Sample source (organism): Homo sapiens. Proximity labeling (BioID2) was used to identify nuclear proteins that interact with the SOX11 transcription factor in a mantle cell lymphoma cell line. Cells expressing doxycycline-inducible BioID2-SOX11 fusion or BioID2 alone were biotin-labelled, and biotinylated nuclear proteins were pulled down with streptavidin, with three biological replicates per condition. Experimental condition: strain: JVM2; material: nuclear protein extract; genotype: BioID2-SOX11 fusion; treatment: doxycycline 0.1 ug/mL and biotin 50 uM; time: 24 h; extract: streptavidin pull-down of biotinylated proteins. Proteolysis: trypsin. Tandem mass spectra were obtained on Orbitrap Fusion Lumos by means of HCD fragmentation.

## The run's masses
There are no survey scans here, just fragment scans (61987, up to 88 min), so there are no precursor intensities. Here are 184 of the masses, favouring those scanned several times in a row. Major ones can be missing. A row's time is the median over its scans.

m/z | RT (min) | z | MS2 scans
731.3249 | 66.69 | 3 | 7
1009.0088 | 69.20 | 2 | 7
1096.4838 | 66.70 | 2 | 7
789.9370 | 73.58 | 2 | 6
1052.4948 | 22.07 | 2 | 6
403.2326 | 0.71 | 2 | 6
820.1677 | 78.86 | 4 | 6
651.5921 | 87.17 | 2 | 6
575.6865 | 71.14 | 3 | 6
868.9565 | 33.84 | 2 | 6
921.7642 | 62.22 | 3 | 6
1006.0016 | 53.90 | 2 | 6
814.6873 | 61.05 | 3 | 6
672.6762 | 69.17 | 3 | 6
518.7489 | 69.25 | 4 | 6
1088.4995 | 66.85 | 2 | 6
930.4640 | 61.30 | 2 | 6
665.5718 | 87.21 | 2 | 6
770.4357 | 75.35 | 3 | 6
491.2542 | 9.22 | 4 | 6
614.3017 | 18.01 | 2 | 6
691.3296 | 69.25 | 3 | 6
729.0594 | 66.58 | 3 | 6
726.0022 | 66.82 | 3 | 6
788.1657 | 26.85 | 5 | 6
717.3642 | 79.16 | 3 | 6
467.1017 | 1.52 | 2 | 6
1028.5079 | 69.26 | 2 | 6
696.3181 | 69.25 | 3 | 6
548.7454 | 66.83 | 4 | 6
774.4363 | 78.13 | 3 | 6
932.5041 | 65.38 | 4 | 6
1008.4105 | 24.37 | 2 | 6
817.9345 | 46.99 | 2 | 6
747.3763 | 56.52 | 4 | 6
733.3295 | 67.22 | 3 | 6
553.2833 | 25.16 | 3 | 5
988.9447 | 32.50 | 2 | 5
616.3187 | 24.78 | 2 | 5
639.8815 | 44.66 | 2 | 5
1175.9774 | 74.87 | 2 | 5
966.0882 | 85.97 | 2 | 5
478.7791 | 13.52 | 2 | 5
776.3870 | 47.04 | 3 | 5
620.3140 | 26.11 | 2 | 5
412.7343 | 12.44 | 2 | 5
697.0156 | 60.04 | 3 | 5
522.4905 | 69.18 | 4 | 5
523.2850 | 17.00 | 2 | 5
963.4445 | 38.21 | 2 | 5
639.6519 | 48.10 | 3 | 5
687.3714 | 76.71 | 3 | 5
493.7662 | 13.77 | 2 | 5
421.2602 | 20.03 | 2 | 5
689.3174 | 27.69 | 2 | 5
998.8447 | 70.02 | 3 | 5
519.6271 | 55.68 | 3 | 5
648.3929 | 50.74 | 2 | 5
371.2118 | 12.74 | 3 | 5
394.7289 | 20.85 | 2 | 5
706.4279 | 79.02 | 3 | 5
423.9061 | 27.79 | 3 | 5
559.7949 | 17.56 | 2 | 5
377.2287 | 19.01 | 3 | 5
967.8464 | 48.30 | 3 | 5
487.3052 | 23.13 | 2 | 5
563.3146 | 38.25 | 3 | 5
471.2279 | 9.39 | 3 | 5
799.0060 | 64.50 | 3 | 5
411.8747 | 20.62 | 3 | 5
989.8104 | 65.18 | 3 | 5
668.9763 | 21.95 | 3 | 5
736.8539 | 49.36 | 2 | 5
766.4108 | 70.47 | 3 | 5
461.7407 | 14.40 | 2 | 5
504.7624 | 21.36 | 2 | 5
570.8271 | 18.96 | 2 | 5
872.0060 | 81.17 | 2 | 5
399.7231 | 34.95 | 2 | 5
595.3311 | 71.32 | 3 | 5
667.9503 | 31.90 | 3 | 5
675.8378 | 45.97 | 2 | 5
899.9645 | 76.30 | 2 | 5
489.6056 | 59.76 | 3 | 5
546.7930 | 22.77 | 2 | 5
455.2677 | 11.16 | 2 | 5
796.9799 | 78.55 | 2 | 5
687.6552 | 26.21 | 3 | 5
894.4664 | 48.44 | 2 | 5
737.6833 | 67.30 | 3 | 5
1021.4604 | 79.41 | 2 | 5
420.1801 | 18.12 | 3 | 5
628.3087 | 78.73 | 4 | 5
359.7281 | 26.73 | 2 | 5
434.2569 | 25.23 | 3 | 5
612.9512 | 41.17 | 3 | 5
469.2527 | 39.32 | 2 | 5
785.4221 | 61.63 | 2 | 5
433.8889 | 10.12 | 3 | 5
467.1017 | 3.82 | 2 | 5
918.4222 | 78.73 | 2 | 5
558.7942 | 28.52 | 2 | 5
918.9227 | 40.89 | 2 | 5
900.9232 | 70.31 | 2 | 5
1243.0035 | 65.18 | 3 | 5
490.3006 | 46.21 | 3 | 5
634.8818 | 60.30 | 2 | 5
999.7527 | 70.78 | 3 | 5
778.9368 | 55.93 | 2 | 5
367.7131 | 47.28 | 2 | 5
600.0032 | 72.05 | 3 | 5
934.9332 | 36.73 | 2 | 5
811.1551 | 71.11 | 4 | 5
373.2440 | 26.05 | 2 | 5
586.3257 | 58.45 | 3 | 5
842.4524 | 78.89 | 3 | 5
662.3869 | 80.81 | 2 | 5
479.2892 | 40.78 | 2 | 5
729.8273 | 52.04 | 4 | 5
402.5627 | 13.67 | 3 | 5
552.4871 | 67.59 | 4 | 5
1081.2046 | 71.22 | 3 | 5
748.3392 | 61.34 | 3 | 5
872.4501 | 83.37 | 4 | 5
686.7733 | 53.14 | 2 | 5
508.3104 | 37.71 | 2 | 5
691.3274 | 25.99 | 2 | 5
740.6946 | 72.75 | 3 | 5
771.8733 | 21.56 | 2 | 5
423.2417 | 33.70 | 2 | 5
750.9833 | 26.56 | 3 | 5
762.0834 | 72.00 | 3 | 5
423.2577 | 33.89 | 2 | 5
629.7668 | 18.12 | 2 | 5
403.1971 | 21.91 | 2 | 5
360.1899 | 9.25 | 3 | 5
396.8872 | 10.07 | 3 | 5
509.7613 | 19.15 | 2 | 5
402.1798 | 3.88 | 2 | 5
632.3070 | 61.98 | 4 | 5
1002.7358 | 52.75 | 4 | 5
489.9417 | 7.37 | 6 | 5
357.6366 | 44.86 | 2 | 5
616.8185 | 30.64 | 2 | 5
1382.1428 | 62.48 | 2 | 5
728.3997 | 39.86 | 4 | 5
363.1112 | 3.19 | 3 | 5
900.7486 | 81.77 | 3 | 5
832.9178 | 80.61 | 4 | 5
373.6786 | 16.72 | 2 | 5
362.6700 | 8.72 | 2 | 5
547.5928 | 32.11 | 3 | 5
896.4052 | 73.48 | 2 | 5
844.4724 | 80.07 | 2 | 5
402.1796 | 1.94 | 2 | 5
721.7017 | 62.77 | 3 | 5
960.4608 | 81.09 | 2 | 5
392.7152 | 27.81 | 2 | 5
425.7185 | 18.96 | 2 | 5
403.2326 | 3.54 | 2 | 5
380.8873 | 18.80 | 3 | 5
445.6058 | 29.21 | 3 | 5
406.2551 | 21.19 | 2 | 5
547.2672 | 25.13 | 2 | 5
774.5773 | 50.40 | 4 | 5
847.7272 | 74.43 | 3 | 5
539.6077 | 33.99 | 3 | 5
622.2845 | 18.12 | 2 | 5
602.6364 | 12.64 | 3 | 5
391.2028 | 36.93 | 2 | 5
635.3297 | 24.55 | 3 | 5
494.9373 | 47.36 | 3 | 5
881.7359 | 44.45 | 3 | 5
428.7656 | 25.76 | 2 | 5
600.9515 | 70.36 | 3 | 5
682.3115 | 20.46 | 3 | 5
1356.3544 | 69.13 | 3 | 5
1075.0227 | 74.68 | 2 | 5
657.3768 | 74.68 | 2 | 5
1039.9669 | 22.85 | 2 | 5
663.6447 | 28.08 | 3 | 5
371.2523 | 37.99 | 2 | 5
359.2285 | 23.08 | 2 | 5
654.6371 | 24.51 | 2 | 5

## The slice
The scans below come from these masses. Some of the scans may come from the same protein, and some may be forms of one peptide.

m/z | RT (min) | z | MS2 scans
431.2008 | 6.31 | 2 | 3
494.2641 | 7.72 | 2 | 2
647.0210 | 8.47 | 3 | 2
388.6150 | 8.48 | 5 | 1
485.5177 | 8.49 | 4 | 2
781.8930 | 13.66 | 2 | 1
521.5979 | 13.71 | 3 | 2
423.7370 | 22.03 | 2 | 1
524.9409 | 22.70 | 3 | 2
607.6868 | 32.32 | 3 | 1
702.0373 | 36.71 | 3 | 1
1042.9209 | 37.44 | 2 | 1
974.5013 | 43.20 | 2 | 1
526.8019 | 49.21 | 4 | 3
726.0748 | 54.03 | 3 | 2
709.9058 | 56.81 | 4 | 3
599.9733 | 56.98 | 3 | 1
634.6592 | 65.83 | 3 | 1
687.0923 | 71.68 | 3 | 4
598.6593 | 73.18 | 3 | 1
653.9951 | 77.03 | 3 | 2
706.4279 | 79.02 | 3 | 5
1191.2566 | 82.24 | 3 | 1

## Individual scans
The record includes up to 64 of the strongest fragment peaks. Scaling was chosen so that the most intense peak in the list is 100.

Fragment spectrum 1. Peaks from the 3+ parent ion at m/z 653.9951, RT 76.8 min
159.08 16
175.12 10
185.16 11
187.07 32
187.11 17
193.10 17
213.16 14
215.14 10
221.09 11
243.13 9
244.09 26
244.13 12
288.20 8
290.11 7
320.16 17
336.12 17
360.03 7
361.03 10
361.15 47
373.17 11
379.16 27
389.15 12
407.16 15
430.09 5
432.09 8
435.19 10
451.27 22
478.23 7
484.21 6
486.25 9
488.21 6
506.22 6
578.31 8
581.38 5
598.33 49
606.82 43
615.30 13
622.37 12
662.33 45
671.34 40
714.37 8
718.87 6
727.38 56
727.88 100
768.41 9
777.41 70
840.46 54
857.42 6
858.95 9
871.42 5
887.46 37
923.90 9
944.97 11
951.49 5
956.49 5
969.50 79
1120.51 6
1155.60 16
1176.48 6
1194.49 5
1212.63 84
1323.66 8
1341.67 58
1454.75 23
Labelled peaks: 175.12 = y1+ +R; 288.20 = y2+ +L; 451.27 = y3+ +Y; 598.33 = y4+ +F; 727.38 = y5+ +E; 840.46 = y6+ +L; 969.50 = y7+ +E; 1155.60 = y8+ +K(+58.01); 578.31 = y8++; 1212.63 = y9+ +G; 606.82 = y9++; 1341.67 = y10+ +E; 671.34 = y10++; 1454.75 = y11+ +L; 727.88 = y11++; 777.41 = y12++ +V; 858.95 = y13++ +Y; 887.46 = y14++ +G; 944.97 = y15++ +D; 187.07 = b2+ +AD; 244.09 = b3+ +G; 407.16 = b4+ +Y; 506.22 = b5+ +V; 1120.51 = b10+; 951.49 = y7-H2O+; 1323.66 = y10-H2O+; 662.33 = y10-H2O++; 718.87 = y11-H2O++; 768.41 = y12-H2O++; 389.15 = b4-H2O+; 488.21 = b5-H2O+; 159.08 = a2+; 379.16 = a4+; 478.23 = a5+; 185.16 = int VL-CO; 193.10 = int GY-CO; 213.16 = int VL; 215.14 = int LE-CO; 221.09 = int GY; 243.13 = int LE; 244.13 = int GK(+58.01); 320.16 = int GYV; 336.12 = int DGY; 373.17 = int EGK(+58.01); 435.19 = int DGYV; 486.25 = int LEGK(+58.01)
Rank 1: ADGYVLEGK(+58.01)ELEFYLR, probability 0.75
Source protein: Small ribosomal subunit protein eS8 (RPS8, P62241), if the peptide is right

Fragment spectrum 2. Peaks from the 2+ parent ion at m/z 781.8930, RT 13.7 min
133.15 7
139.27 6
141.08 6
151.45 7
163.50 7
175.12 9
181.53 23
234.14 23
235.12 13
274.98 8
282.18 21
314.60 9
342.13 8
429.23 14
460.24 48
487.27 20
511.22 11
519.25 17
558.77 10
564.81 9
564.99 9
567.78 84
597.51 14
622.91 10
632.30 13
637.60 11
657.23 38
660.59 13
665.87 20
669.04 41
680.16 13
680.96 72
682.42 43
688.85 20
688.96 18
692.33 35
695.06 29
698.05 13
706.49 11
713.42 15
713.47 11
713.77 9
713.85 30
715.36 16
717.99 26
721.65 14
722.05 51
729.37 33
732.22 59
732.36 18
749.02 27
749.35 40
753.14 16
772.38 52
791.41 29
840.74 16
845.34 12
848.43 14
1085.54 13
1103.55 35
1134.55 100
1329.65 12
Labelled peaks: 234.14 = y2+ +SK; 460.24 = y4+ +PE; 715.36 = y7+ +PGT; 772.38 = y8+ +G; 519.25 = y10++ +HQ; 1134.55 = y11+ +P; 567.78 = y11++; 632.30 = y12++ +E; 688.85 = y13++ +L; 732.36 = y14++ +S; 429.23 = b4+; 791.41 = b7+ +PHQ; 848.43 = b8+ +G; 1103.55 = b11+ +PGT; 1329.65 = b13+ +PE; 558.77 = y11-H2O++; 282.18 = b3-H2O+; 1085.54 = b11-H2O+
Rank 1: VSLEPHQGPGTPESK, probability 0.99
Source protein: Nuclear mitotic apparatus protein 1 (NUMA1, Q14980)

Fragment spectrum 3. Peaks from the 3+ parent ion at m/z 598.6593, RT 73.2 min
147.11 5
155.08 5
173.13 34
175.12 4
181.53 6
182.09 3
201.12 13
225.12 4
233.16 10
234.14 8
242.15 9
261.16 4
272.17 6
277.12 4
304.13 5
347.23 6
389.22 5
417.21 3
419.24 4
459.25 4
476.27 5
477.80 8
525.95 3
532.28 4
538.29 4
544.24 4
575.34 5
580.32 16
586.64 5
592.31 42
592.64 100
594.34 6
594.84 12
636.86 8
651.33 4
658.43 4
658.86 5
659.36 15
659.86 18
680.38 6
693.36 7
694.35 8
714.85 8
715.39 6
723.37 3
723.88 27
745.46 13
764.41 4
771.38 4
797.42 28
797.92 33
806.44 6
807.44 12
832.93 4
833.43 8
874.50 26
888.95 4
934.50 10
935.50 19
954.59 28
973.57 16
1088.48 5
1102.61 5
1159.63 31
Labelled peaks: 175.12 = y1+ +R; 658.43 = y5+; 745.46 = y6+ +S; 874.50 = y7+ +E; 973.57 = y8+ +V; 1102.61 = y9+ +E; 1159.63 = y10+ +G; 580.32 = y10++; 636.86 = y11++ +I; 680.38 = y12++ +S; 201.12 = b2+ +SL; 715.39 = y13-NH3++; 417.21 = b4-H2O+; 173.13 = a2+
Rank 1: SLFSSIGEVESAK(+58.01)LIR, probability 0.70
Source protein: ELAV-like protein 1 (ELAVL1, Q15717), if the peptide is right

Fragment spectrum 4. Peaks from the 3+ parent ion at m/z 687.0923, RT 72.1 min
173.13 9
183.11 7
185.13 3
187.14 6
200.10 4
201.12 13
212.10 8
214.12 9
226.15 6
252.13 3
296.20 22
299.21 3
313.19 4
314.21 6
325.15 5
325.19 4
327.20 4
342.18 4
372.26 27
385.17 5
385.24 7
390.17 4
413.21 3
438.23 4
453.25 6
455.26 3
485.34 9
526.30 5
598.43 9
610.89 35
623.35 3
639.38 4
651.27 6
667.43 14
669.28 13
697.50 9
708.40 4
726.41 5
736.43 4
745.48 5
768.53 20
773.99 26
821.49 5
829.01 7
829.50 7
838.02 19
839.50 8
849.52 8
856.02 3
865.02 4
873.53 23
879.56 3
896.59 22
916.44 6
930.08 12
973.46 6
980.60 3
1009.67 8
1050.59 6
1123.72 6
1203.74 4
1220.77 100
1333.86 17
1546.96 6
Labelled peaks: 372.26 = y3+ +PKK; 485.34 = y4+ +L; 598.43 = y5+ +L; 697.50 = y6+ +V; 768.53 = y7+ +A; 896.59 = y8+ +Q; 1009.67 = y9+ +I; 1123.72 = y10+ +N; 1220.77 = y11+ +P; 610.89 = y11++; 1333.86 = y12+ +L; 667.43 = y12++; 745.48 = y14++ +GV; 1546.96 = y15+ +G; 773.99 = y15++; 838.02 = y16++ +Q; 873.53 = y17++ +A; 930.08 = y18++ +I; 980.60 = y19++ +T; 201.12 = b2+ +VT; 314.21 = b3+ +I; 385.24 = b4+ +A; 726.41 = b8+; 839.50 = b9+ +L; 1050.59 = b11+ +PN; 879.56 = y8-NH3+; 1203.74 = y11-NH3+; 829.50 = y16-NH3++; 865.02 = y17-NH3++; 183.11 = b2-H2O+; 296.20 = b3-H2O+; 708.40 = b8-H2O+; 821.49 = b9-H2O+; 173.13 = a2+; 185.13 = int IA; 200.10 = int AQ; 212.10 = int PN; 214.12 = int GGV; 226.15 = int PK; 313.19 = int IAQ; 325.19 = int LPN; 327.20 = int GGVL; 342.18 = int QGGV; 453.25 = int PNIQ; 623.35 = int PNIQAV
Rank 1: VTIAQGGVLPNIQAVLLPKK, probability 0.99
Source protein: Histone H2A type 2-A (H2AC18, Q6FI13) (or a close relative)

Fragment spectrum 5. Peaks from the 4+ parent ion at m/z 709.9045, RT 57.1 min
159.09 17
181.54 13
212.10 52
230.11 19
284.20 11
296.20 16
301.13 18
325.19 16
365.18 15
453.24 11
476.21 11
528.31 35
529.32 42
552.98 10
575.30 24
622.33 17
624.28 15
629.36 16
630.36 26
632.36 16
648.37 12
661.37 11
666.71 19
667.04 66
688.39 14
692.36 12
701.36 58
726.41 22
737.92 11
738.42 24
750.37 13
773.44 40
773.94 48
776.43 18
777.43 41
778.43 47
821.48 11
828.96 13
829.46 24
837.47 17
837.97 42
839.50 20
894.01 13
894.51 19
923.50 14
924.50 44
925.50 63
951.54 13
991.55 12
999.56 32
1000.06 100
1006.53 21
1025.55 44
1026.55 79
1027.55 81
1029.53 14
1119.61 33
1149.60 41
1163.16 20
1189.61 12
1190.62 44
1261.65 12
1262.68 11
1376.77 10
Labelled peaks: 1149.60 = y9+; 575.30 = y9++; 1262.68 = y10+ +L; 688.39 = y11++ +L; 737.92 = y12++ +V; 773.44 = y13++ +A; 837.47 = y14++ +Q; 894.01 = y15++ +I; 999.56 = y17++ +PN; 666.71 = y17+++; 726.41 = b8+; 839.50 = b9+ +L; 828.96 = y14-NH3++; 296.20 = b3-H2O+; 821.48 = b9-H2O+; 773.94 = y13++ M+1; 829.46 = y14-NH3++ M+1; 894.51 = y15++ M+1
Rank 1: VTIAQGGVLPNIQAVLLPKK(+58.01)TESHHK, probability 0.15; VTIAQGGVLPNIQAVLLPK(+58.01)KTESHHK, probability 0.15
Source protein: Histone H2A type 2-A (H2AC18, Q6FI13) (or a close relative), if the peptide is right

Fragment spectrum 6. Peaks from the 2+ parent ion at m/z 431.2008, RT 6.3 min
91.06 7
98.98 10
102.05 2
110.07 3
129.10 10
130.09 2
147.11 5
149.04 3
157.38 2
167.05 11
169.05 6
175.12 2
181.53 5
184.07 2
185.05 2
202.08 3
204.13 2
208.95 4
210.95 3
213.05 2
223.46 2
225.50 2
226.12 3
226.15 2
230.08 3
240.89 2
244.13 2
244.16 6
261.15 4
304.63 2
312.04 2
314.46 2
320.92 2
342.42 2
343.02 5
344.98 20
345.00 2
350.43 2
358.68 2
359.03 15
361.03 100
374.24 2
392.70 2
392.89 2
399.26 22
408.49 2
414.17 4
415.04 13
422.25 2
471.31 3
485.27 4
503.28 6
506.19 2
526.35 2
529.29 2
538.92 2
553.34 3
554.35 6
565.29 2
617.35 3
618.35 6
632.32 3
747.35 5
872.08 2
Labelled peaks: 147.11 = y1+ +K; 261.15 = y2+ +N; 374.24 = y3+ +L; 503.28 = y4+ +E; 632.32 = y5+ +E; 747.35 = y6+ +D; 230.08 = b2+ +ND; 129.10 = y1-H2O+; 130.09 = y1-NH3+; 244.13 = y2-NH3+; 485.27 = y4-H2O+; 213.05 = b2-NH3+; 202.08 = a2+; 102.05 = E immonium
Rank 1: NDEELNK, probability 0.90
Source protein: Histone H2A type 2-A (H2AC18, Q6FI13) (or a close relative)

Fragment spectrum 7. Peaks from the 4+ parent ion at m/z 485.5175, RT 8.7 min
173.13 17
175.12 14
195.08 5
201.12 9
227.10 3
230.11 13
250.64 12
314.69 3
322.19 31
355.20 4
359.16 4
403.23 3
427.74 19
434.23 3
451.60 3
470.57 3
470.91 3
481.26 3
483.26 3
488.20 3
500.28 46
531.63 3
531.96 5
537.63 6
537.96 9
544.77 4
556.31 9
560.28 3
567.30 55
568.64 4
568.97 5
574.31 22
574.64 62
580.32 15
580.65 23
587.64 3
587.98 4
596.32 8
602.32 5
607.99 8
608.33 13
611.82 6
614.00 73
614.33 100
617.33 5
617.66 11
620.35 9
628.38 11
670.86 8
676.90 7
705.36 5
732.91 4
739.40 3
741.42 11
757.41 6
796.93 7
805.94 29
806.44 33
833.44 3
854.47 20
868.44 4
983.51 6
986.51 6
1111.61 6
Labelled peaks: 175.12 = y1+ +R; 403.23 = y3+ +ID; 500.28 = y4+ +P; 250.64 = y4++; 628.38 = y5+ +K; 314.69 = y5++; 757.41 = y6+ +E; 854.47 = y7+ +P; 427.74 = y7++; 983.51 = y8+ +E; 1111.61 = y9+ +K; 556.31 = y9++; 620.35 = y10++ +K; 676.90 = y11++ +I; 451.60 = y11+++; 741.42 = y12++ +E; 805.94 = y13++ +E; 537.63 = y13+++; 580.32 = y14+++ +Q; 614.00 = y15+++ +T; 201.12 = b2+ +VT; 483.26 = y4-NH3+; 796.93 = y13-H2O++; 173.13 = a2+; 481.26 = precursor-NH3++++; 227.10 = int EP; 230.11 = int TQ; 355.20 = int KEP; 359.16 = int TQE; 488.20 = int TQEE; 537.96 = y13+++ M+1; 580.65 = y14+++ M+1; 614.33 = y15+++ M+1; 806.44 = y13++ M+1
Rank 1: VTQEEIKKEPEKPIDR, probability 0.99
Source protein: Histone deacetylase complex subunit SAP18 (SAP18, O00422)

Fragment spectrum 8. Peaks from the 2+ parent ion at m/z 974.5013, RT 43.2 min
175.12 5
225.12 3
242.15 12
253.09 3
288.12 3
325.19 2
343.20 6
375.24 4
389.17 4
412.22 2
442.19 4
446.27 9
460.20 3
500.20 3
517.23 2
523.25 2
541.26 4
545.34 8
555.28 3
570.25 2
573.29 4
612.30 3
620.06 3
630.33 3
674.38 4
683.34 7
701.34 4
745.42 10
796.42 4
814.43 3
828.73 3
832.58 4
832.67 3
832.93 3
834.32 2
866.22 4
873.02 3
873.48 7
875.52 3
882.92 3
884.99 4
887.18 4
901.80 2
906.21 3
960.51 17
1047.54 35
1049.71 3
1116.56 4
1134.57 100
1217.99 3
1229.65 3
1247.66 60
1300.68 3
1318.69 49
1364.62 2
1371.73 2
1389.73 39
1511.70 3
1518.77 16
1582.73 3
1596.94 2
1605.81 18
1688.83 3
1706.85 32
Labelled peaks: 175.12 = y1+ +R; 375.24 = y3+ +SL; 446.27 = y4+ +A; 545.34 = y5+ +V; 674.38 = y6+ +E; 745.42 = y7+ +A; 873.48 = y8+ +Q; 960.51 = y9+ +S; 1047.54 = y10+ +S; 1134.57 = y11+ +S; 1247.66 = y12+ +L; 1318.69 = y13+ +A; 1389.73 = y14+ +A; 1518.77 = y15+ +E; 1605.81 = y16+ +S; 1706.85 = y17+ +T; 242.15 = b2+ +LQ; 343.20 = b3+ +T; 701.34 = b7+; 814.43 = b8+ +L; 1116.56 = y11-H2O+; 1229.65 = y12-H2O+; 1300.68 = y13-H2O+; 1371.73 = y14-H2O+; 1688.83 = y17-H2O+; 225.12 = b2-NH3+; 325.19 = b3-H2O+; 412.22 = b4-H2O+; 541.26 = b5-H2O+; 612.30 = b6-H2O+; 683.34 = b7-H2O+; 796.42 = b8-H2O+; 288.12 = int SEA; 389.17 = int TSEA
Rank 1: LQTSEAALSSSQAEVASLR, probability 0.99
Source protein: Kinesin-like protein KIFC1 (KIFC1, Q9BW19)

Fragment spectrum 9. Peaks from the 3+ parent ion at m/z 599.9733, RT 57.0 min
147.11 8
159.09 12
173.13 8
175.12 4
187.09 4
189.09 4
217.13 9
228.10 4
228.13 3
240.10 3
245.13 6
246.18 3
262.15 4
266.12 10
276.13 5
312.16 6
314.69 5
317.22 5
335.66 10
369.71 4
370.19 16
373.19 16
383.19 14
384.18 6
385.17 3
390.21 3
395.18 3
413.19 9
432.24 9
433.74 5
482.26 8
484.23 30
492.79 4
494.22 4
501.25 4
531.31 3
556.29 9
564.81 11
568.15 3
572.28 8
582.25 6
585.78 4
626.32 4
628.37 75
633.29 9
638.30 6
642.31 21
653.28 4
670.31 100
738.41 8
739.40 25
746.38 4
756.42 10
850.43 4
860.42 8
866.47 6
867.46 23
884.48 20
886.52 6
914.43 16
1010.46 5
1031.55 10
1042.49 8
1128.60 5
Labelled peaks: 147.11 = y1+ +K; 246.18 = y2+ +V; 317.22 = y3+ +A; 432.24 = y4+ +D; 531.31 = y5+ +V; 628.37 = y6+ +P; 314.69 = y6++; 756.42 = y7+ +Q; 884.48 = y8+ +Q; 1031.55 = y9+ +F; 1128.60 = y10+ +P; 564.81 = y10++; 266.12 = b2+ +HQ; 413.19 = b3+ +F; 484.23 = b4+ +A; 670.31 = b5+ +W; 335.66 = b5++; 384.18 = b6++ +P; 914.43 = b7+ +F; 1042.49 = b8+ +Q; 585.78 = b9++ +Q; 738.41 = y7-H2O+; 739.40 = y7-NH3+; 369.71 = y7-H2O++; 866.47 = y8-H2O+; 867.46 = y8-NH3+; 433.74 = y8-H2O++; 556.29 = y10-NH3++; 395.18 = b3-H2O+; 653.28 = b5-NH3+; 642.31 = a5+; 217.13 = int PF-CO; 245.13 = int PF; 276.13 = int QF; 312.16 = int PVD; 373.19 = int PFQ; 383.19 = int PVDA; 482.26 = int PVDAV; 501.25 = int PFQQ; 159.09 = W immonium
Rank 1: HQFAWPFQQPVDAVK, probability 0.99
Source protein: Bromodomain-containing protein 4 (BRD4, O60885)

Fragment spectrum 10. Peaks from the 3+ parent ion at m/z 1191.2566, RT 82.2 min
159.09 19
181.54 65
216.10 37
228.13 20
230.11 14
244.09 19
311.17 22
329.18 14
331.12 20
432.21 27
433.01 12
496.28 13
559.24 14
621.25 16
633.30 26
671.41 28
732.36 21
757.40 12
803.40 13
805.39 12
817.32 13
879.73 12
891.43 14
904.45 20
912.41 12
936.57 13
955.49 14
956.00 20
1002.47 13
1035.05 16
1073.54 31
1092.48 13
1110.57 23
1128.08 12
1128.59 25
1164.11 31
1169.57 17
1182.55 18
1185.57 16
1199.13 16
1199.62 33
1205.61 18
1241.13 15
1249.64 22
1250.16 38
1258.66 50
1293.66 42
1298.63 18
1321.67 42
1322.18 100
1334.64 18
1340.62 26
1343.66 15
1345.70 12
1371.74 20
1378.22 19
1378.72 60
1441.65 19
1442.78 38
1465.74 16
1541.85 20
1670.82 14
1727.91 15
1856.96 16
Labelled peaks: 671.41 = y6+; 1073.54 = y10+; 1258.66 = y12+ +GK; 1371.74 = y13+ +I; 1442.78 = y14+ +A; 1541.85 = y15+ +V; 1727.91 = y17+ +AD; 1856.96 = y18+ +E; 1035.05 = y20++ +IV; 1128.08 = y22++ +GE; 1199.13 = y24++ +AA; 1249.64 = y25++ +T; 1321.67 = y27++ +GS; 1378.22 = y28++ +L; 216.10 = b2+ +SQ; 331.12 = b3+ +D; 559.24 = b5+ +LD; 817.32 = b7+ +EE; 1241.13 = y25-NH3++; 1185.57 = precursor-NH3+++; 311.17 = int LTN-H2O; 329.18 = int LTN; 1128.59 = y22++ M+1; 1322.18 = y27++ M+1; 1378.72 = y28++ M+1
Rank 1: SQDLDEELGSTAAGEIVEADVAIGKGDETPLTNVK, probability 0.99
Source protein: Bromodomain-containing protein 8 (BRD8, Q9H0E9)

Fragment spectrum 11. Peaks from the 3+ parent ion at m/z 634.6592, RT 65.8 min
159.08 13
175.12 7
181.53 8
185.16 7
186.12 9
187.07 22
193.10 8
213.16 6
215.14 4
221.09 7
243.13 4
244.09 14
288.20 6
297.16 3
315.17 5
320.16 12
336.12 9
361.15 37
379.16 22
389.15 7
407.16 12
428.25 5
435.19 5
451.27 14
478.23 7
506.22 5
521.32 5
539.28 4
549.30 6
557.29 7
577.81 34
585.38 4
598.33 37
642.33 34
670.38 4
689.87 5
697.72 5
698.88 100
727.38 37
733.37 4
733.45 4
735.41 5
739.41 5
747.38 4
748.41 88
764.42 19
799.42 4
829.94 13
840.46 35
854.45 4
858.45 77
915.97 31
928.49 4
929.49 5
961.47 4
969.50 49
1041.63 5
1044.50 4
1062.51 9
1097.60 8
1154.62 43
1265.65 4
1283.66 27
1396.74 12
Labelled peaks: 175.12 = y1+ +R; 288.20 = y2+ +L; 451.27 = y3+ +Y; 598.33 = y4+ +F; 727.38 = y5+ +E; 840.46 = y6+ +L; 969.50 = y7+ +E; 1097.60 = y8+ +K; 549.30 = y8++; 1154.62 = y9+ +G; 577.81 = y9++; 1283.66 = y10+ +E; 642.33 = y10++; 1396.74 = y11+ +L; 698.88 = y11++; 748.41 = y12++ +V; 829.94 = y13++ +Y; 858.45 = y14++ +G; 915.97 = y15++ +D; 187.07 = b2+ +AD; 244.09 = b3+ +G; 407.16 = b4+ +Y; 506.22 = b5+ +V; 1062.51 = b10+; 1265.65 = y10-H2O+; 689.87 = y11-H2O++; 739.41 = y12-H2O++; 389.15 = b4-H2O+; 1044.50 = b10-H2O+; 159.08 = a2+; 379.16 = a4+; 478.23 = a5+; 185.16 = int VL-CO; 186.12 = int GK; 193.10 = int GY-CO; 213.16 = int VL; 215.14 = int LE-CO; 221.09 = int GY; 243.13 = int LE; 297.16 = int EGK-H2O; 315.17 = int EGK; 320.16 = int GYV; 336.12 = int DGY; 428.25 = int LEGK; 435.19 = int DGYV
Rank 1: ADGYVLEGKELEFYLR, probability 0.99
Source protein: Small ribosomal subunit protein eS8 (RPS8, P62241)

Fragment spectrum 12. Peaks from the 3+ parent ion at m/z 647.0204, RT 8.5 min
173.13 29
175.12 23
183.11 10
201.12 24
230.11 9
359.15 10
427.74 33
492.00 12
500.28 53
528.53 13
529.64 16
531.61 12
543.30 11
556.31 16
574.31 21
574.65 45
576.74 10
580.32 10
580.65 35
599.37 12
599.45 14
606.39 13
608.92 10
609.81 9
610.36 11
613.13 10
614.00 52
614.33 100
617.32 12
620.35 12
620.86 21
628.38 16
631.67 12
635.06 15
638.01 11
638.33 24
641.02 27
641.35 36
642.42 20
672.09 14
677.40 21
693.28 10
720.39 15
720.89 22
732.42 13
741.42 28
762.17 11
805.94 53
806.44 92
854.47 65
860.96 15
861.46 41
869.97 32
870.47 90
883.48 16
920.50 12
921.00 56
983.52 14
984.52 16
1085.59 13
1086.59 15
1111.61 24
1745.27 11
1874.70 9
Same neutral mass as scan 7, at another charge and at about the same time. Recurring here: that scan's y7++, y8+, y9+, y9++, y10++, y12++, y13++ and y15+++.
Labelled peaks: 175.12 = y1+ +R; 500.28 = y4+ +PID; 628.38 = y5+ +K; 854.47 = y7+ +PE; 427.74 = y7++; 983.52 = y8+ +E; 1111.61 = y9+ +K; 556.31 = y9++; 620.35 = y10++ +K; 741.42 = y12++ +EI; 805.94 = y13++ +E; 869.97 = y14++ +Q; 920.50 = y15++ +T; 614.00 = y15+++; 201.12 = b2+ +VT; 1085.59 = b9+; 543.30 = b9++; 720.39 = b12++ +PEK; 732.42 = y12-H2O++; 860.96 = y14-H2O++; 861.46 = y14-NH3++; 183.11 = b2-H2O+; 173.13 = a2+; 641.02 = precursor-H2O+++; 641.35 = precursor-NH3+++; 230.11 = int TQ; 359.15 = int TQE; 614.33 = y15+++ M+1; 720.89 = b12++ M+1; 806.44 = y13++ M+1; 984.52 = y8+ M+1; 1086.59 = b9+ M+1
Rank 1: VTQEEIKKEPEKPIDR, probability 0.99
Source protein: Histone deacetylase complex subunit SAP18 (SAP18, O00422)

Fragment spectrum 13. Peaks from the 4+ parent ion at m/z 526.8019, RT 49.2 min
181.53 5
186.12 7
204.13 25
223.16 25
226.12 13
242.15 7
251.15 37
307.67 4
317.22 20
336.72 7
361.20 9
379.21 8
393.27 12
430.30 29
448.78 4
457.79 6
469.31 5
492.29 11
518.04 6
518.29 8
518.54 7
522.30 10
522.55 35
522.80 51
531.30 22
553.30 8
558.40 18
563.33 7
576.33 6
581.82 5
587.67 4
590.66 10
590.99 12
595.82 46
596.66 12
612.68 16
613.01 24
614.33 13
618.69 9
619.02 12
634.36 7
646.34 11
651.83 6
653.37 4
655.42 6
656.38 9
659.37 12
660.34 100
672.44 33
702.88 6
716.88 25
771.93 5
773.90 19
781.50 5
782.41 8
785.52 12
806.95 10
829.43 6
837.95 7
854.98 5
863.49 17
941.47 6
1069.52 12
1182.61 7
Labelled peaks: 204.13 = y2+ +GK; 317.22 = y3+ +L; 430.30 = y4+ +L; 558.40 = y5+ +K; 672.44 = y6+ +N; 336.72 = y6++; 785.52 = y7+ +L; 393.27 = y7++; 457.79 = y8++ +E; 806.95 = y14++; 863.49 = y15++ +L; 618.69 = y16+++ +Q; 656.38 = y17+++ +L; 251.15 = b2+ +HL; 379.21 = b3+ +Q; 492.29 = b4+ +L; 563.33 = b5+ +A; 531.30 = b9++; 595.82 = b10++ +E; 660.34 = b11++ +E; 716.88 = b12++ +L; 773.90 = b13++ +N; 837.95 = b14++ +K; 596.66 = b15+++ +L; 634.36 = b16+++ +L; 653.37 = b17+++ +G; 186.12 = y2-H2O+; 655.42 = y6-NH3+; 448.78 = y8-H2O++; 854.98 = y15-NH3++; 361.20 = b3-H2O+; 651.83 = b11-NH3++; 829.43 = b14-NH3++; 223.16 = a2+; 522.55 = precursor-NH3++++; 242.15 = int LQ; 469.31 = int LNKL; 522.80 = precursor-NH3++++ M+1; 619.02 = y16+++ M+1
Rank 1: HLQLAIRNDEELNKLLGK, probability 0.99
Source protein: Histone H2A type 2-A (H2AC18, Q6FI13) (or a close relative)

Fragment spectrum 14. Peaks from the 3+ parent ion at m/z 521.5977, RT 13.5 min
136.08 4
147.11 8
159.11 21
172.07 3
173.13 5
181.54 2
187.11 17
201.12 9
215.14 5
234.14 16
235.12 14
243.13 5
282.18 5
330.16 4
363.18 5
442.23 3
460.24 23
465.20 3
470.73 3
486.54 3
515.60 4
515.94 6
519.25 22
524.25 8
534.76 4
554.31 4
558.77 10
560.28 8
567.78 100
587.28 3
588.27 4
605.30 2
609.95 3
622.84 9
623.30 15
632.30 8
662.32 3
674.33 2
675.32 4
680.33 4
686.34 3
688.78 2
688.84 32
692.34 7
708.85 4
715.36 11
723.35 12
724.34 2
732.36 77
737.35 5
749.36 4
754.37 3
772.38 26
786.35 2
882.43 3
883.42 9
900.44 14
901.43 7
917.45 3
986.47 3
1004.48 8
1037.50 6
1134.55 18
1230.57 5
The same neutral mass as scan 2, in a different charge state and at about the same time. Recurring here: scan 2's y7+, y8+, y10++, y11+, y11++, y12++, y13++ and y14++.
Labelled peaks: 147.11 = y1+ +K; 234.14 = y2+ +S; 460.24 = y4+ +PE; 715.36 = y7+ +PGT; 772.38 = y8+ +G; 900.44 = y9+ +Q; 1037.50 = y10+ +H; 519.25 = y10++; 1134.55 = y11+ +P; 567.78 = y11++; 632.30 = y12++ +E; 688.84 = y13++ +L; 732.36 = y14++ +S; 187.11 = b2+ +VS; 442.23 = y4-H2O+; 754.37 = y8-H2O+; 882.43 = y9-H2O+; 883.42 = y9-NH3+; 558.77 = y11-H2O++; 623.30 = y12-H2O++; 680.33 = y13-NH3++; 723.35 = y14-H2O++; 282.18 = b3-H2O+; 159.11 = a2+; 173.13 = int SL-CO; 201.12 = int SL; 215.14 = int LE-CO; 235.12 = int PH; 243.13 = int LE; 330.16 = int SLE; 363.18 = int PHQ
Rank 1: VSLEPHQGPGTPESK, probability 0.99
Source protein: Nuclear mitotic apparatus protein 1 (NUMA1, Q14980)

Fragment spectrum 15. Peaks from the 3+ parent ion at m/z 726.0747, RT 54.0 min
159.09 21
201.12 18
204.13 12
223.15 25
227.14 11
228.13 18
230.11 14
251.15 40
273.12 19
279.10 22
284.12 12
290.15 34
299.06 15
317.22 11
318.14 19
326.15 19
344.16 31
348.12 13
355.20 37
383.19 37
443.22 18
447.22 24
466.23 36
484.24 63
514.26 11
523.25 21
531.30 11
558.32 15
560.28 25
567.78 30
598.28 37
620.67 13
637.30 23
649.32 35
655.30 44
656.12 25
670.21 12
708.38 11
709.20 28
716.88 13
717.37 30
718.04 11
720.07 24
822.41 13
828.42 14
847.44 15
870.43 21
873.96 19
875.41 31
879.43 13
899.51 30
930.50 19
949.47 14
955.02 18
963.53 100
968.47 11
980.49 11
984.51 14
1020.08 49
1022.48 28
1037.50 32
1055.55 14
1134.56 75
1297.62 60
Labelled peaks: 204.13 = y2+ +GK; 317.22 = y3+ +L; 899.51 = y15++; 963.53 = y16++ +Q; 1020.08 = y17++ +L; 251.15 = b2+ +HL; 531.30 = b9++; 716.88 = b12++ +EEL; 873.96 = b14++ +NK(+72.02); 930.50 = b15++ +L; 955.02 = y16-NH3++; 223.15 = a2+; 720.07 = precursor-H2O+++
Rank 1: HLQLAIRNDEELNK(+72.02)LLGK, probability 0.35
Source protein: Histone H2A type 2-A (H2AC18, Q6FI13) (or a close relative), if the peptide is right

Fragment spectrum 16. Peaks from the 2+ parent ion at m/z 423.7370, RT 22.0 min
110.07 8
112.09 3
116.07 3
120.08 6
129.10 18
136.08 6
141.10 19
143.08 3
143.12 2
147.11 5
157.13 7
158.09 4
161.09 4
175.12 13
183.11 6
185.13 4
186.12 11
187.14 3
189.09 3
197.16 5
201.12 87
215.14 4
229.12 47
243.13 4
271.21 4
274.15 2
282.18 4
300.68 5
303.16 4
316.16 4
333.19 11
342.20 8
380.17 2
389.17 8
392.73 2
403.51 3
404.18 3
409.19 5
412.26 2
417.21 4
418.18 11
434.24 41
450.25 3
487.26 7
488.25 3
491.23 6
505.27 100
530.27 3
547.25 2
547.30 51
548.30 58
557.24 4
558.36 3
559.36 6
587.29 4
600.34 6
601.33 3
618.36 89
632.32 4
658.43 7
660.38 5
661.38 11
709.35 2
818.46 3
Labelled peaks: 175.12 = y1+ +R; 333.19 = y3+ +GT; 434.24 = y4+ +T; 505.27 = y5+ +A; 618.36 = y6+ +L; 229.12 = b2+ +DL; 342.20 = b3+ +L; 158.09 = y1-NH3+; 316.16 = y3-NH3+; 417.21 = y4-NH3+; 487.26 = y5-H2O+; 488.25 = y5-NH3+; 600.34 = y6-H2O+; 601.33 = y6-NH3+; 300.68 = y6-H2O++; 201.12 = a2+; 157.13 = int LA-CO; 185.13 = int LA; 112.09 = R-NH3 immonium
Rank 1: DLLATGTR, probability 0.99
Source protein: Kinesin-like protein KIFC1 (KIFC1, Q9BW19)

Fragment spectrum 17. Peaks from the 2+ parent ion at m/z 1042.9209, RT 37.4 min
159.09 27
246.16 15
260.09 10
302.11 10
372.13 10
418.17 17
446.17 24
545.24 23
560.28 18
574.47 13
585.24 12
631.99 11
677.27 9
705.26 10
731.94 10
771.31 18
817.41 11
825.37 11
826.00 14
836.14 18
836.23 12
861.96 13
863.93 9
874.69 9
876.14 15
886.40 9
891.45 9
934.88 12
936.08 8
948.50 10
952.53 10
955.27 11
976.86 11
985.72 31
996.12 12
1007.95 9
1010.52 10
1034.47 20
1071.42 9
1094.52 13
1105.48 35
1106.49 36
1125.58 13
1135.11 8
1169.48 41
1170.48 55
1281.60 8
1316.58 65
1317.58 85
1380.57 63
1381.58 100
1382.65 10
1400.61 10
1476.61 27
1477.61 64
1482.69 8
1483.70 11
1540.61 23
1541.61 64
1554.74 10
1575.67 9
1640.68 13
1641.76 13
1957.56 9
Labelled peaks: 246.16 = y2+ +AR; 825.37 = y7+; 1169.48 = y10+ +PSC(+57.02); 585.24 = y10++; 1380.57 = y12+ +PN; 1540.61 = y13+ +C(+57.02); 260.09 = b3+ +SGD; 446.17 = b4+ +W; 545.24 = b5+ +V; 705.26 = b6+ +C(+57.02); 1105.48 = y10-CH4SO+; 1316.58 = y12-CH4SO+; 1476.61 = y13-CH4SO+; 1575.67 = y14-CH4SO+; 418.17 = a4+; 677.27 = a6+; 159.09 = W immonium; 1106.49 = y10-CH4SO+ M+1; 1170.48 = y10+ M+1; 1317.58 = y12-CH4SO+ M+1; 1381.58 = y12+ M+1
Rank 1: SGDWVC(+57.02)PNPSC(+57.02)GNM(+15.99)NFAR, probability 0.90
Source protein: TATA-binding protein-associated factor 2N (TAF15, Q92804)

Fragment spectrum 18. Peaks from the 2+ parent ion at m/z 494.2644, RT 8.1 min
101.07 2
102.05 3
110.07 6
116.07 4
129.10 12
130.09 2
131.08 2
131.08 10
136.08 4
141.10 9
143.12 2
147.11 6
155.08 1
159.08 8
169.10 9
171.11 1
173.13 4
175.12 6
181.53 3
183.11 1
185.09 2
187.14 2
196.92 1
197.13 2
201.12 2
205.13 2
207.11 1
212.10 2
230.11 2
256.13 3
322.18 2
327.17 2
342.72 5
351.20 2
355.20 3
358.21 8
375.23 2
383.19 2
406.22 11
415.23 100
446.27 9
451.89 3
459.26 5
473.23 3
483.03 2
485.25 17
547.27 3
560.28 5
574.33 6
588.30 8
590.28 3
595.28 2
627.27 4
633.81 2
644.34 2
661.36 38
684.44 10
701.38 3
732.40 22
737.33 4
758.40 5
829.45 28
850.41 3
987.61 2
Labelled peaks: 175.12 = y1+ +R; 375.23 = y3+ +SL; 446.27 = y4+ +A; 574.33 = y5+ +Q; 661.36 = y6+ +S; 732.40 = y7+ +A; 829.45 = y8+ +P; 415.23 = y8++; 159.08 = b2+ +SA; 256.13 = b3+ +P; 327.17 = b4+ +A; 358.21 = y3-NH3+; 644.34 = y6-NH3+; 322.18 = y6-H2O++; 406.22 = y8-H2O++; 595.28 = b7-H2O+; 131.08 = a2+; 141.10 = int AP-CO; 169.10 = int AP; 173.13 = int SL-CO; 183.11 = int SL-H2O; 201.12 = int SL; 101.07 = Q immonium
Rank 1: SAPASQASLR, probability 0.99
Source protein: Nuclear mitotic apparatus protein 1 (NUMA1, Q14980)

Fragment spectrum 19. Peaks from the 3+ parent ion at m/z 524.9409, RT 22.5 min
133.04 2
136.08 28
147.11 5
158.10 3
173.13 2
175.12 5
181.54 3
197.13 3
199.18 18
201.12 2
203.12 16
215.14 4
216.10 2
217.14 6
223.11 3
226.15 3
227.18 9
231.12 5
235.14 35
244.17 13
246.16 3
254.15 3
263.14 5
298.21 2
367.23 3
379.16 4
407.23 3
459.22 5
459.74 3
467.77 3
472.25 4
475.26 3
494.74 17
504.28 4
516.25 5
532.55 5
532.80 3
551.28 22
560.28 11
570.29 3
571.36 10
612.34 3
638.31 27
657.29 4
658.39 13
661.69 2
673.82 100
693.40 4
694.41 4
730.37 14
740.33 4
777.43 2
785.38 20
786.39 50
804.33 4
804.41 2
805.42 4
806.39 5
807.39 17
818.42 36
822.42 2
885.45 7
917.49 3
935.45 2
Labelled peaks: 175.12 = y1+ +R; 459.22 = y8++; 494.74 = y9++ +A; 551.28 = y10++ +I; 638.31 = y11++ +C(+71.04); 673.82 = y12++ +A; 730.37 = y13++ +L; 227.18 = b2+ +LL; 298.21 = b3+ +A; 199.18 = a2+; 133.04 = C(cam) immonium
Rank 1: LLAC(+71.04)IASRPGQC(+57.02)GR, probability 0.90
Source protein: Small ribosomal subunit protein eS8 (RPS8, P62241)

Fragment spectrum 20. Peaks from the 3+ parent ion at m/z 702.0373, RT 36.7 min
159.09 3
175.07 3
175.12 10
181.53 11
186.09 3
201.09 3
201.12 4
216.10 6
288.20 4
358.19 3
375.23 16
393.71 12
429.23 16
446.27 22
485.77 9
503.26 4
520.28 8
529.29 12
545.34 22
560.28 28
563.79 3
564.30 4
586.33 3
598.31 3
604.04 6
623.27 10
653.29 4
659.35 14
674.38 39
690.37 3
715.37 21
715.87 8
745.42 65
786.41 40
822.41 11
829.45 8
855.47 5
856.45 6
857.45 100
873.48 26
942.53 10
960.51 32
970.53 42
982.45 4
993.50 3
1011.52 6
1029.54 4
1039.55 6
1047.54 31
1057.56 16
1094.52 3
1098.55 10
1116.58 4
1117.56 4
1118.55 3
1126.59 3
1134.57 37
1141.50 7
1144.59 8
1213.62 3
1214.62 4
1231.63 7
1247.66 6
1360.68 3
Against scan 8, the neutral mass is about 156.10 Da heavier. The peaks in common include that scan's y5+, y6+, y7+, y8+, y9+, y10+, y11+ and y12+. Moved by the same mass: that scan's b7+ to 857.45 (b8+ here), b8+ to 970.53 (b9+ here).
Labelled peaks: 175.12 = y1+ +R; 288.20 = y2+ +L; 375.23 = y3+ +S; 446.27 = y4+ +A; 545.34 = y5+ +V; 674.38 = y6+ +E; 745.42 = y7+ +A; 873.48 = y8+ +Q; 960.51 = y9+ +S; 1047.54 = y10+ +S; 1134.57 = y11+ +S; 1247.66 = y12+ +L; 586.33 = b5+; 715.37 = b6+ +E; 358.19 = b6++; 786.41 = b7+ +A; 393.71 = b7++; 857.45 = b8+ +A; 429.23 = b8++; 970.53 = b9+ +L; 485.77 = b9++; 1057.56 = b10+ +S; 529.29 = b10++; 1144.59 = b11+ +S; 1231.63 = b12+ +S; 715.87 = b14++ +QA; 855.47 = y8-H2O+; 856.45 = y8-NH3+; 1039.55 = b10-H2O+; 520.28 = b10-H2O++; 1126.59 = b11-H2O+; 563.79 = b11-H2O++; 1213.62 = b12-H2O+; 829.45 = a8+; 942.53 = a9+; 175.07 = int SS; 201.09 = int EA; 201.12 = int LS; 216.10 = int SQ; 564.30 = b11-H2O++ M+1; 1214.62 = b12-H2O+ M+1
Rank 1: RLQTSEAALSSSQAEVASLR, probability 0.99
Source protein: Kinesin-like protein KIFC1 (KIFC1, Q9BW19)

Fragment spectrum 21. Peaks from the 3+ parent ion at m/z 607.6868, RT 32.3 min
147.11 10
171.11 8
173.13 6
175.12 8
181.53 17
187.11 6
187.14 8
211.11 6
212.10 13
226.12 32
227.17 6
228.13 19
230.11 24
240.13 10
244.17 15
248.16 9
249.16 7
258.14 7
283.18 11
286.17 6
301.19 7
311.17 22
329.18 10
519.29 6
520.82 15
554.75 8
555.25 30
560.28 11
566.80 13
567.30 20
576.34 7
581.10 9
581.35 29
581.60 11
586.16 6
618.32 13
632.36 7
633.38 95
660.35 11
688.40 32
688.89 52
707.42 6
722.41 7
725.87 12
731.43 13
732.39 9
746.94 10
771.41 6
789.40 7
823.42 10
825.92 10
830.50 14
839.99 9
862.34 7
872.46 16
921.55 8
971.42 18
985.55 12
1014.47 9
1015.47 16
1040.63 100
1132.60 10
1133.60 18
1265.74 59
Labelled peaks: 147.11 = y1+ +K; 632.36 = y5+; 731.43 = y6+ +V; 830.50 = y7+ +V; 1040.63 = y9+ +PL; 520.82 = y9++; 1265.74 = y11+ +PQ; 633.38 = y11++; 746.94 = y13++ +VQ; 839.99 = y15++ +SV; 230.11 = b3+ +AAS; 329.18 = b4+ +V; 258.14 = y2-H2O+; 576.34 = y10-NH3++; 688.40 = y12-H2O++; 688.89 = y12-NH3++; 212.10 = b3-H2O+; 311.17 = b4-H2O+; 301.19 = a4+; 187.11 = int SV; 226.12 = int QP; 228.13 = int VQ; 286.17 = int SVV
Rank 1: AASVVQPQPLVVVKEEK, probability 0.99
Source protein: Bromodomain-containing protein 4 (BRD4, O60885)

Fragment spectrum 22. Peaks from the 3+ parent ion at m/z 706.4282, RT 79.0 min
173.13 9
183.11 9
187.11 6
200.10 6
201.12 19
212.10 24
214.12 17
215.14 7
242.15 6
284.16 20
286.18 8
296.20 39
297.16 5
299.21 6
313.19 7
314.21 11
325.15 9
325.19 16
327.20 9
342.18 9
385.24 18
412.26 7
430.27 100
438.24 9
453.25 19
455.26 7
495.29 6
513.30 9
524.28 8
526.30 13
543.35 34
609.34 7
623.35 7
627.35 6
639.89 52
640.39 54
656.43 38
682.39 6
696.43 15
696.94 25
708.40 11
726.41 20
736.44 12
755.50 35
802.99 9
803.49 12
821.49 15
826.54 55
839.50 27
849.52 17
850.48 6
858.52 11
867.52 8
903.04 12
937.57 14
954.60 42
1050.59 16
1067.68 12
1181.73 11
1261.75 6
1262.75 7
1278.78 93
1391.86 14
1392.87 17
Compared with scan 4, this peptide measures about 58.01 Da heavier. Shared peaks include scan 4's b2+, b3+, b4+, b8+, b9+ and b11+. Shifted by that mass: that scan's y3+ to 430.27, y4+ to 543.35, y5+ to 656.43, y6+ to 755.50, y7+ to 826.54.
Labelled peaks: 430.27 = y3+ +PK(+58.01)K; 543.35 = y4+ +L; 656.43 = y5+ +L; 755.50 = y6+ +V; 826.54 = y7+ +A; 954.60 = y8+ +Q; 1067.68 = y9+ +I; 1181.73 = y10+ +N; 1278.78 = y11+ +P; 639.89 = y11++; 1391.86 = y12+ +L; 696.43 = y12++; 802.99 = y15++ +GGV; 201.12 = b2+ +VT; 314.21 = b3+ +I; 385.24 = b4+ +A; 513.30 = b5+ +Q; 627.35 = b7+ +GG; 726.41 = b8+ +V; 839.50 = b9+ +L; 1050.59 = b11+ +PN; 412.26 = y3-H2O+; 937.57 = y8-NH3+; 1261.75 = y11-NH3+; 183.11 = b2-H2O+; 296.20 = b3-H2O+; 495.29 = b5-H2O+; 609.34 = b7-H2O+; 708.40 = b8-H2O+; 821.49 = b9-H2O+; 173.13 = a2+; 200.10 = int AQ; 212.10 = int PN; 214.12 = int GGV; 215.14 = int TI; 242.15 = int IQ; 284.16 = int PK(+58.01); 286.18 = int TIA; 313.19 = int IAQ; 325.19 = int LPN; 327.20 = int GGVL; 342.18 = int QGGV; 453.25 = int PNIQ; 524.28 = int PNIQA; 623.35 = int PNIQAV; 640.39 = y11++ M+1; 696.94 = y12++ M+1; 803.49 = y15++ M+1; 1262.75 = y11-NH3+ M+1; 1392.87 = y12+ M+1
Rank 1: VTIAQGGVLPNIQAVLLPK(+58.01)K, probability 0.55; VTIAQGGVLPNIQAVLLPKK(+58.01), probability 0.15
Source protein: Histone H2A type 2-A (H2AC18, Q6FI13) (or a close relative), if the peptide is right

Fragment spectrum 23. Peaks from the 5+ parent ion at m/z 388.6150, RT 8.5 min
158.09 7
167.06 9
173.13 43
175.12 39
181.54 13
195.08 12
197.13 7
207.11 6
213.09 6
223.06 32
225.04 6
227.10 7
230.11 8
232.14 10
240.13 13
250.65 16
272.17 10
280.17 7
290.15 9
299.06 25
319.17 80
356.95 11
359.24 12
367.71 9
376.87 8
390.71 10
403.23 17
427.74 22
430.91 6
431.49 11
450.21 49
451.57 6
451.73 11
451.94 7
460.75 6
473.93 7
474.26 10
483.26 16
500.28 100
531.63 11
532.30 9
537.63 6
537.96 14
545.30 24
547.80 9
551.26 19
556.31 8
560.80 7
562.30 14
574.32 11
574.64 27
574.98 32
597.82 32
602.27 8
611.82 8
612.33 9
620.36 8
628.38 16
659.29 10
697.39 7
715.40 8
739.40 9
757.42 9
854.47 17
The same neutral mass as scan 12, in a different charge state and at about the same time. Shared peaks include that scan's y1+, y4+, y5+, y7+, y7++, y9++ and y10++.
Labelled peaks: 175.12 = y1+ +R; 290.15 = y2+ +D; 403.23 = y3+ +I; 500.28 = y4+ +P; 250.65 = y4++; 628.38 = y5+ +K; 757.42 = y6+ +E; 854.47 = y7+ +P; 427.74 = y7++; 556.31 = y9++ +KE; 620.36 = y10++ +K; 537.63 = y13+++ +EEI; 158.09 = y1-NH3+; 483.26 = y4-NH3+; 547.80 = y9-NH3++; 173.13 = a2+
Rank 1: VTQEEIKKEPEKPIDR, probability 0.99
Source protein: Histone deacetylase complex subunit SAP18 (SAP18, O00422)
Probable second peptide in the scan: VKEIGSTMSGR [z=3] - 232.14 = y2+; 319.17 = y3+; 450.21 = y4+; 551.26 = y5+; 715.40 = b7+

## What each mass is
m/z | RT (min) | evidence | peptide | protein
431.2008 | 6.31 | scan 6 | NDEELNK | H2AC18 (or a close relative)
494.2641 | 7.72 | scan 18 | SAPASQASLR | NUMA1
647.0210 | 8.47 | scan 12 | VTQEEIKKEPEKPIDR | SAP18
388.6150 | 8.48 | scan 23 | VTQEEIKKEPEKPIDR | SAP18
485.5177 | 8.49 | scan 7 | VTQEEIKKEPEKPIDR | SAP18
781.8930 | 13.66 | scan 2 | VSLEPHQGPGTPESK | NUMA1
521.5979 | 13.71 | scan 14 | VSLEPHQGPGTPESK | NUMA1
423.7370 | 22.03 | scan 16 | DLLATGTR | KIFC1
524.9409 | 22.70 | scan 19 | LLAC(+71.04)IASRPGQC(+57.02)GR | RPS8
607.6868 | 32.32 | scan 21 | AASVVQPQPLVVVKEEK | BRD4
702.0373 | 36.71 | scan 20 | RLQTSEAALSSSQAEVASLR | KIFC1
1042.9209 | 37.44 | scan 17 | SGDWVC(+57.02)PNPSC(+57.02)GNM(+15.99)NFAR | TAF15
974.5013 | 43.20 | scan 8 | LQTSEAALSSSQAEVASLR | KIFC1
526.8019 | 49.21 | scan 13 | HLQLAIRNDEELNKLLGK | H2AC18 (or a close relative)
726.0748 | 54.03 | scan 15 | HLQLAIRNDEELNK(+72.02)LLGK (only a guess) | H2AC18 (or a close relative), if the peptide is right
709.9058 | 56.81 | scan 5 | VTIAQGGVLPNIQAVLLPKK(+58.01)TESHHK (only a guess) | H2AC18 (or a close relative), if the peptide is right
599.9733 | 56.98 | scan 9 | HQFAWPFQQPVDAVK | BRD4
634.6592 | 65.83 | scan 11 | ADGYVLEGKELEFYLR | RPS8
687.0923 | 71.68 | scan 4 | VTIAQGGVLPNIQAVLLPKK | H2AC18 (or a close relative)
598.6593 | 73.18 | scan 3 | SLFSSIGEVESAK(+58.01)LIR (uncertain) | ELAVL1, if the peptide is right
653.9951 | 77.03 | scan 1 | ADGYVLEGK(+58.01)ELEFYLR (uncertain) | RPS8, if the peptide is right
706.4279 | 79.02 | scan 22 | VTIAQGGVLPNIQAVLLPK(+58.01)K (uncertain) | H2AC18 (or a close relative), if the peptide is right
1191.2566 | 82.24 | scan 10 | SQDLDEELGSTAAGEIVEADVAIGKGDETPLTNVK | BRD8

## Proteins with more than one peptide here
- Scans 2, 14 and 18: 2 peptides of Nuclear mitotic apparatus protein 1 (NUMA1, Q14980). These scans cover residues 1840-1849 and 1990-2004 of its 2115 residues.
- Scans 4, 6 and 13: 3 peptides of Histone H2A type 2-A (H2AC18, Q6FI13). These scans cover residues 83-120 of its 130 residues. Each could also come from a close relative. Scans 5, 15 and 22 may belong here too.
- Scans 8, 16 and 20: 3 peptides of Kinesin-like protein KIFC1 (KIFC1, Q9BW19). These scans cover residues 254-273 and 471-478 of its 673 residues.
- Scans 9 and 21: 2 peptides of Bromodomain-containing protein 4 (BRD4, O60885). These scans cover residues 77-91 and 1098-1114 of its 1362 residues.
- Scans 11 and 19: 2 peptides of Small ribosomal subunit protein eS8 (RPS8, P62241). These scans cover residues 171-200 of its 208 residues. Scan 1 may belong here too.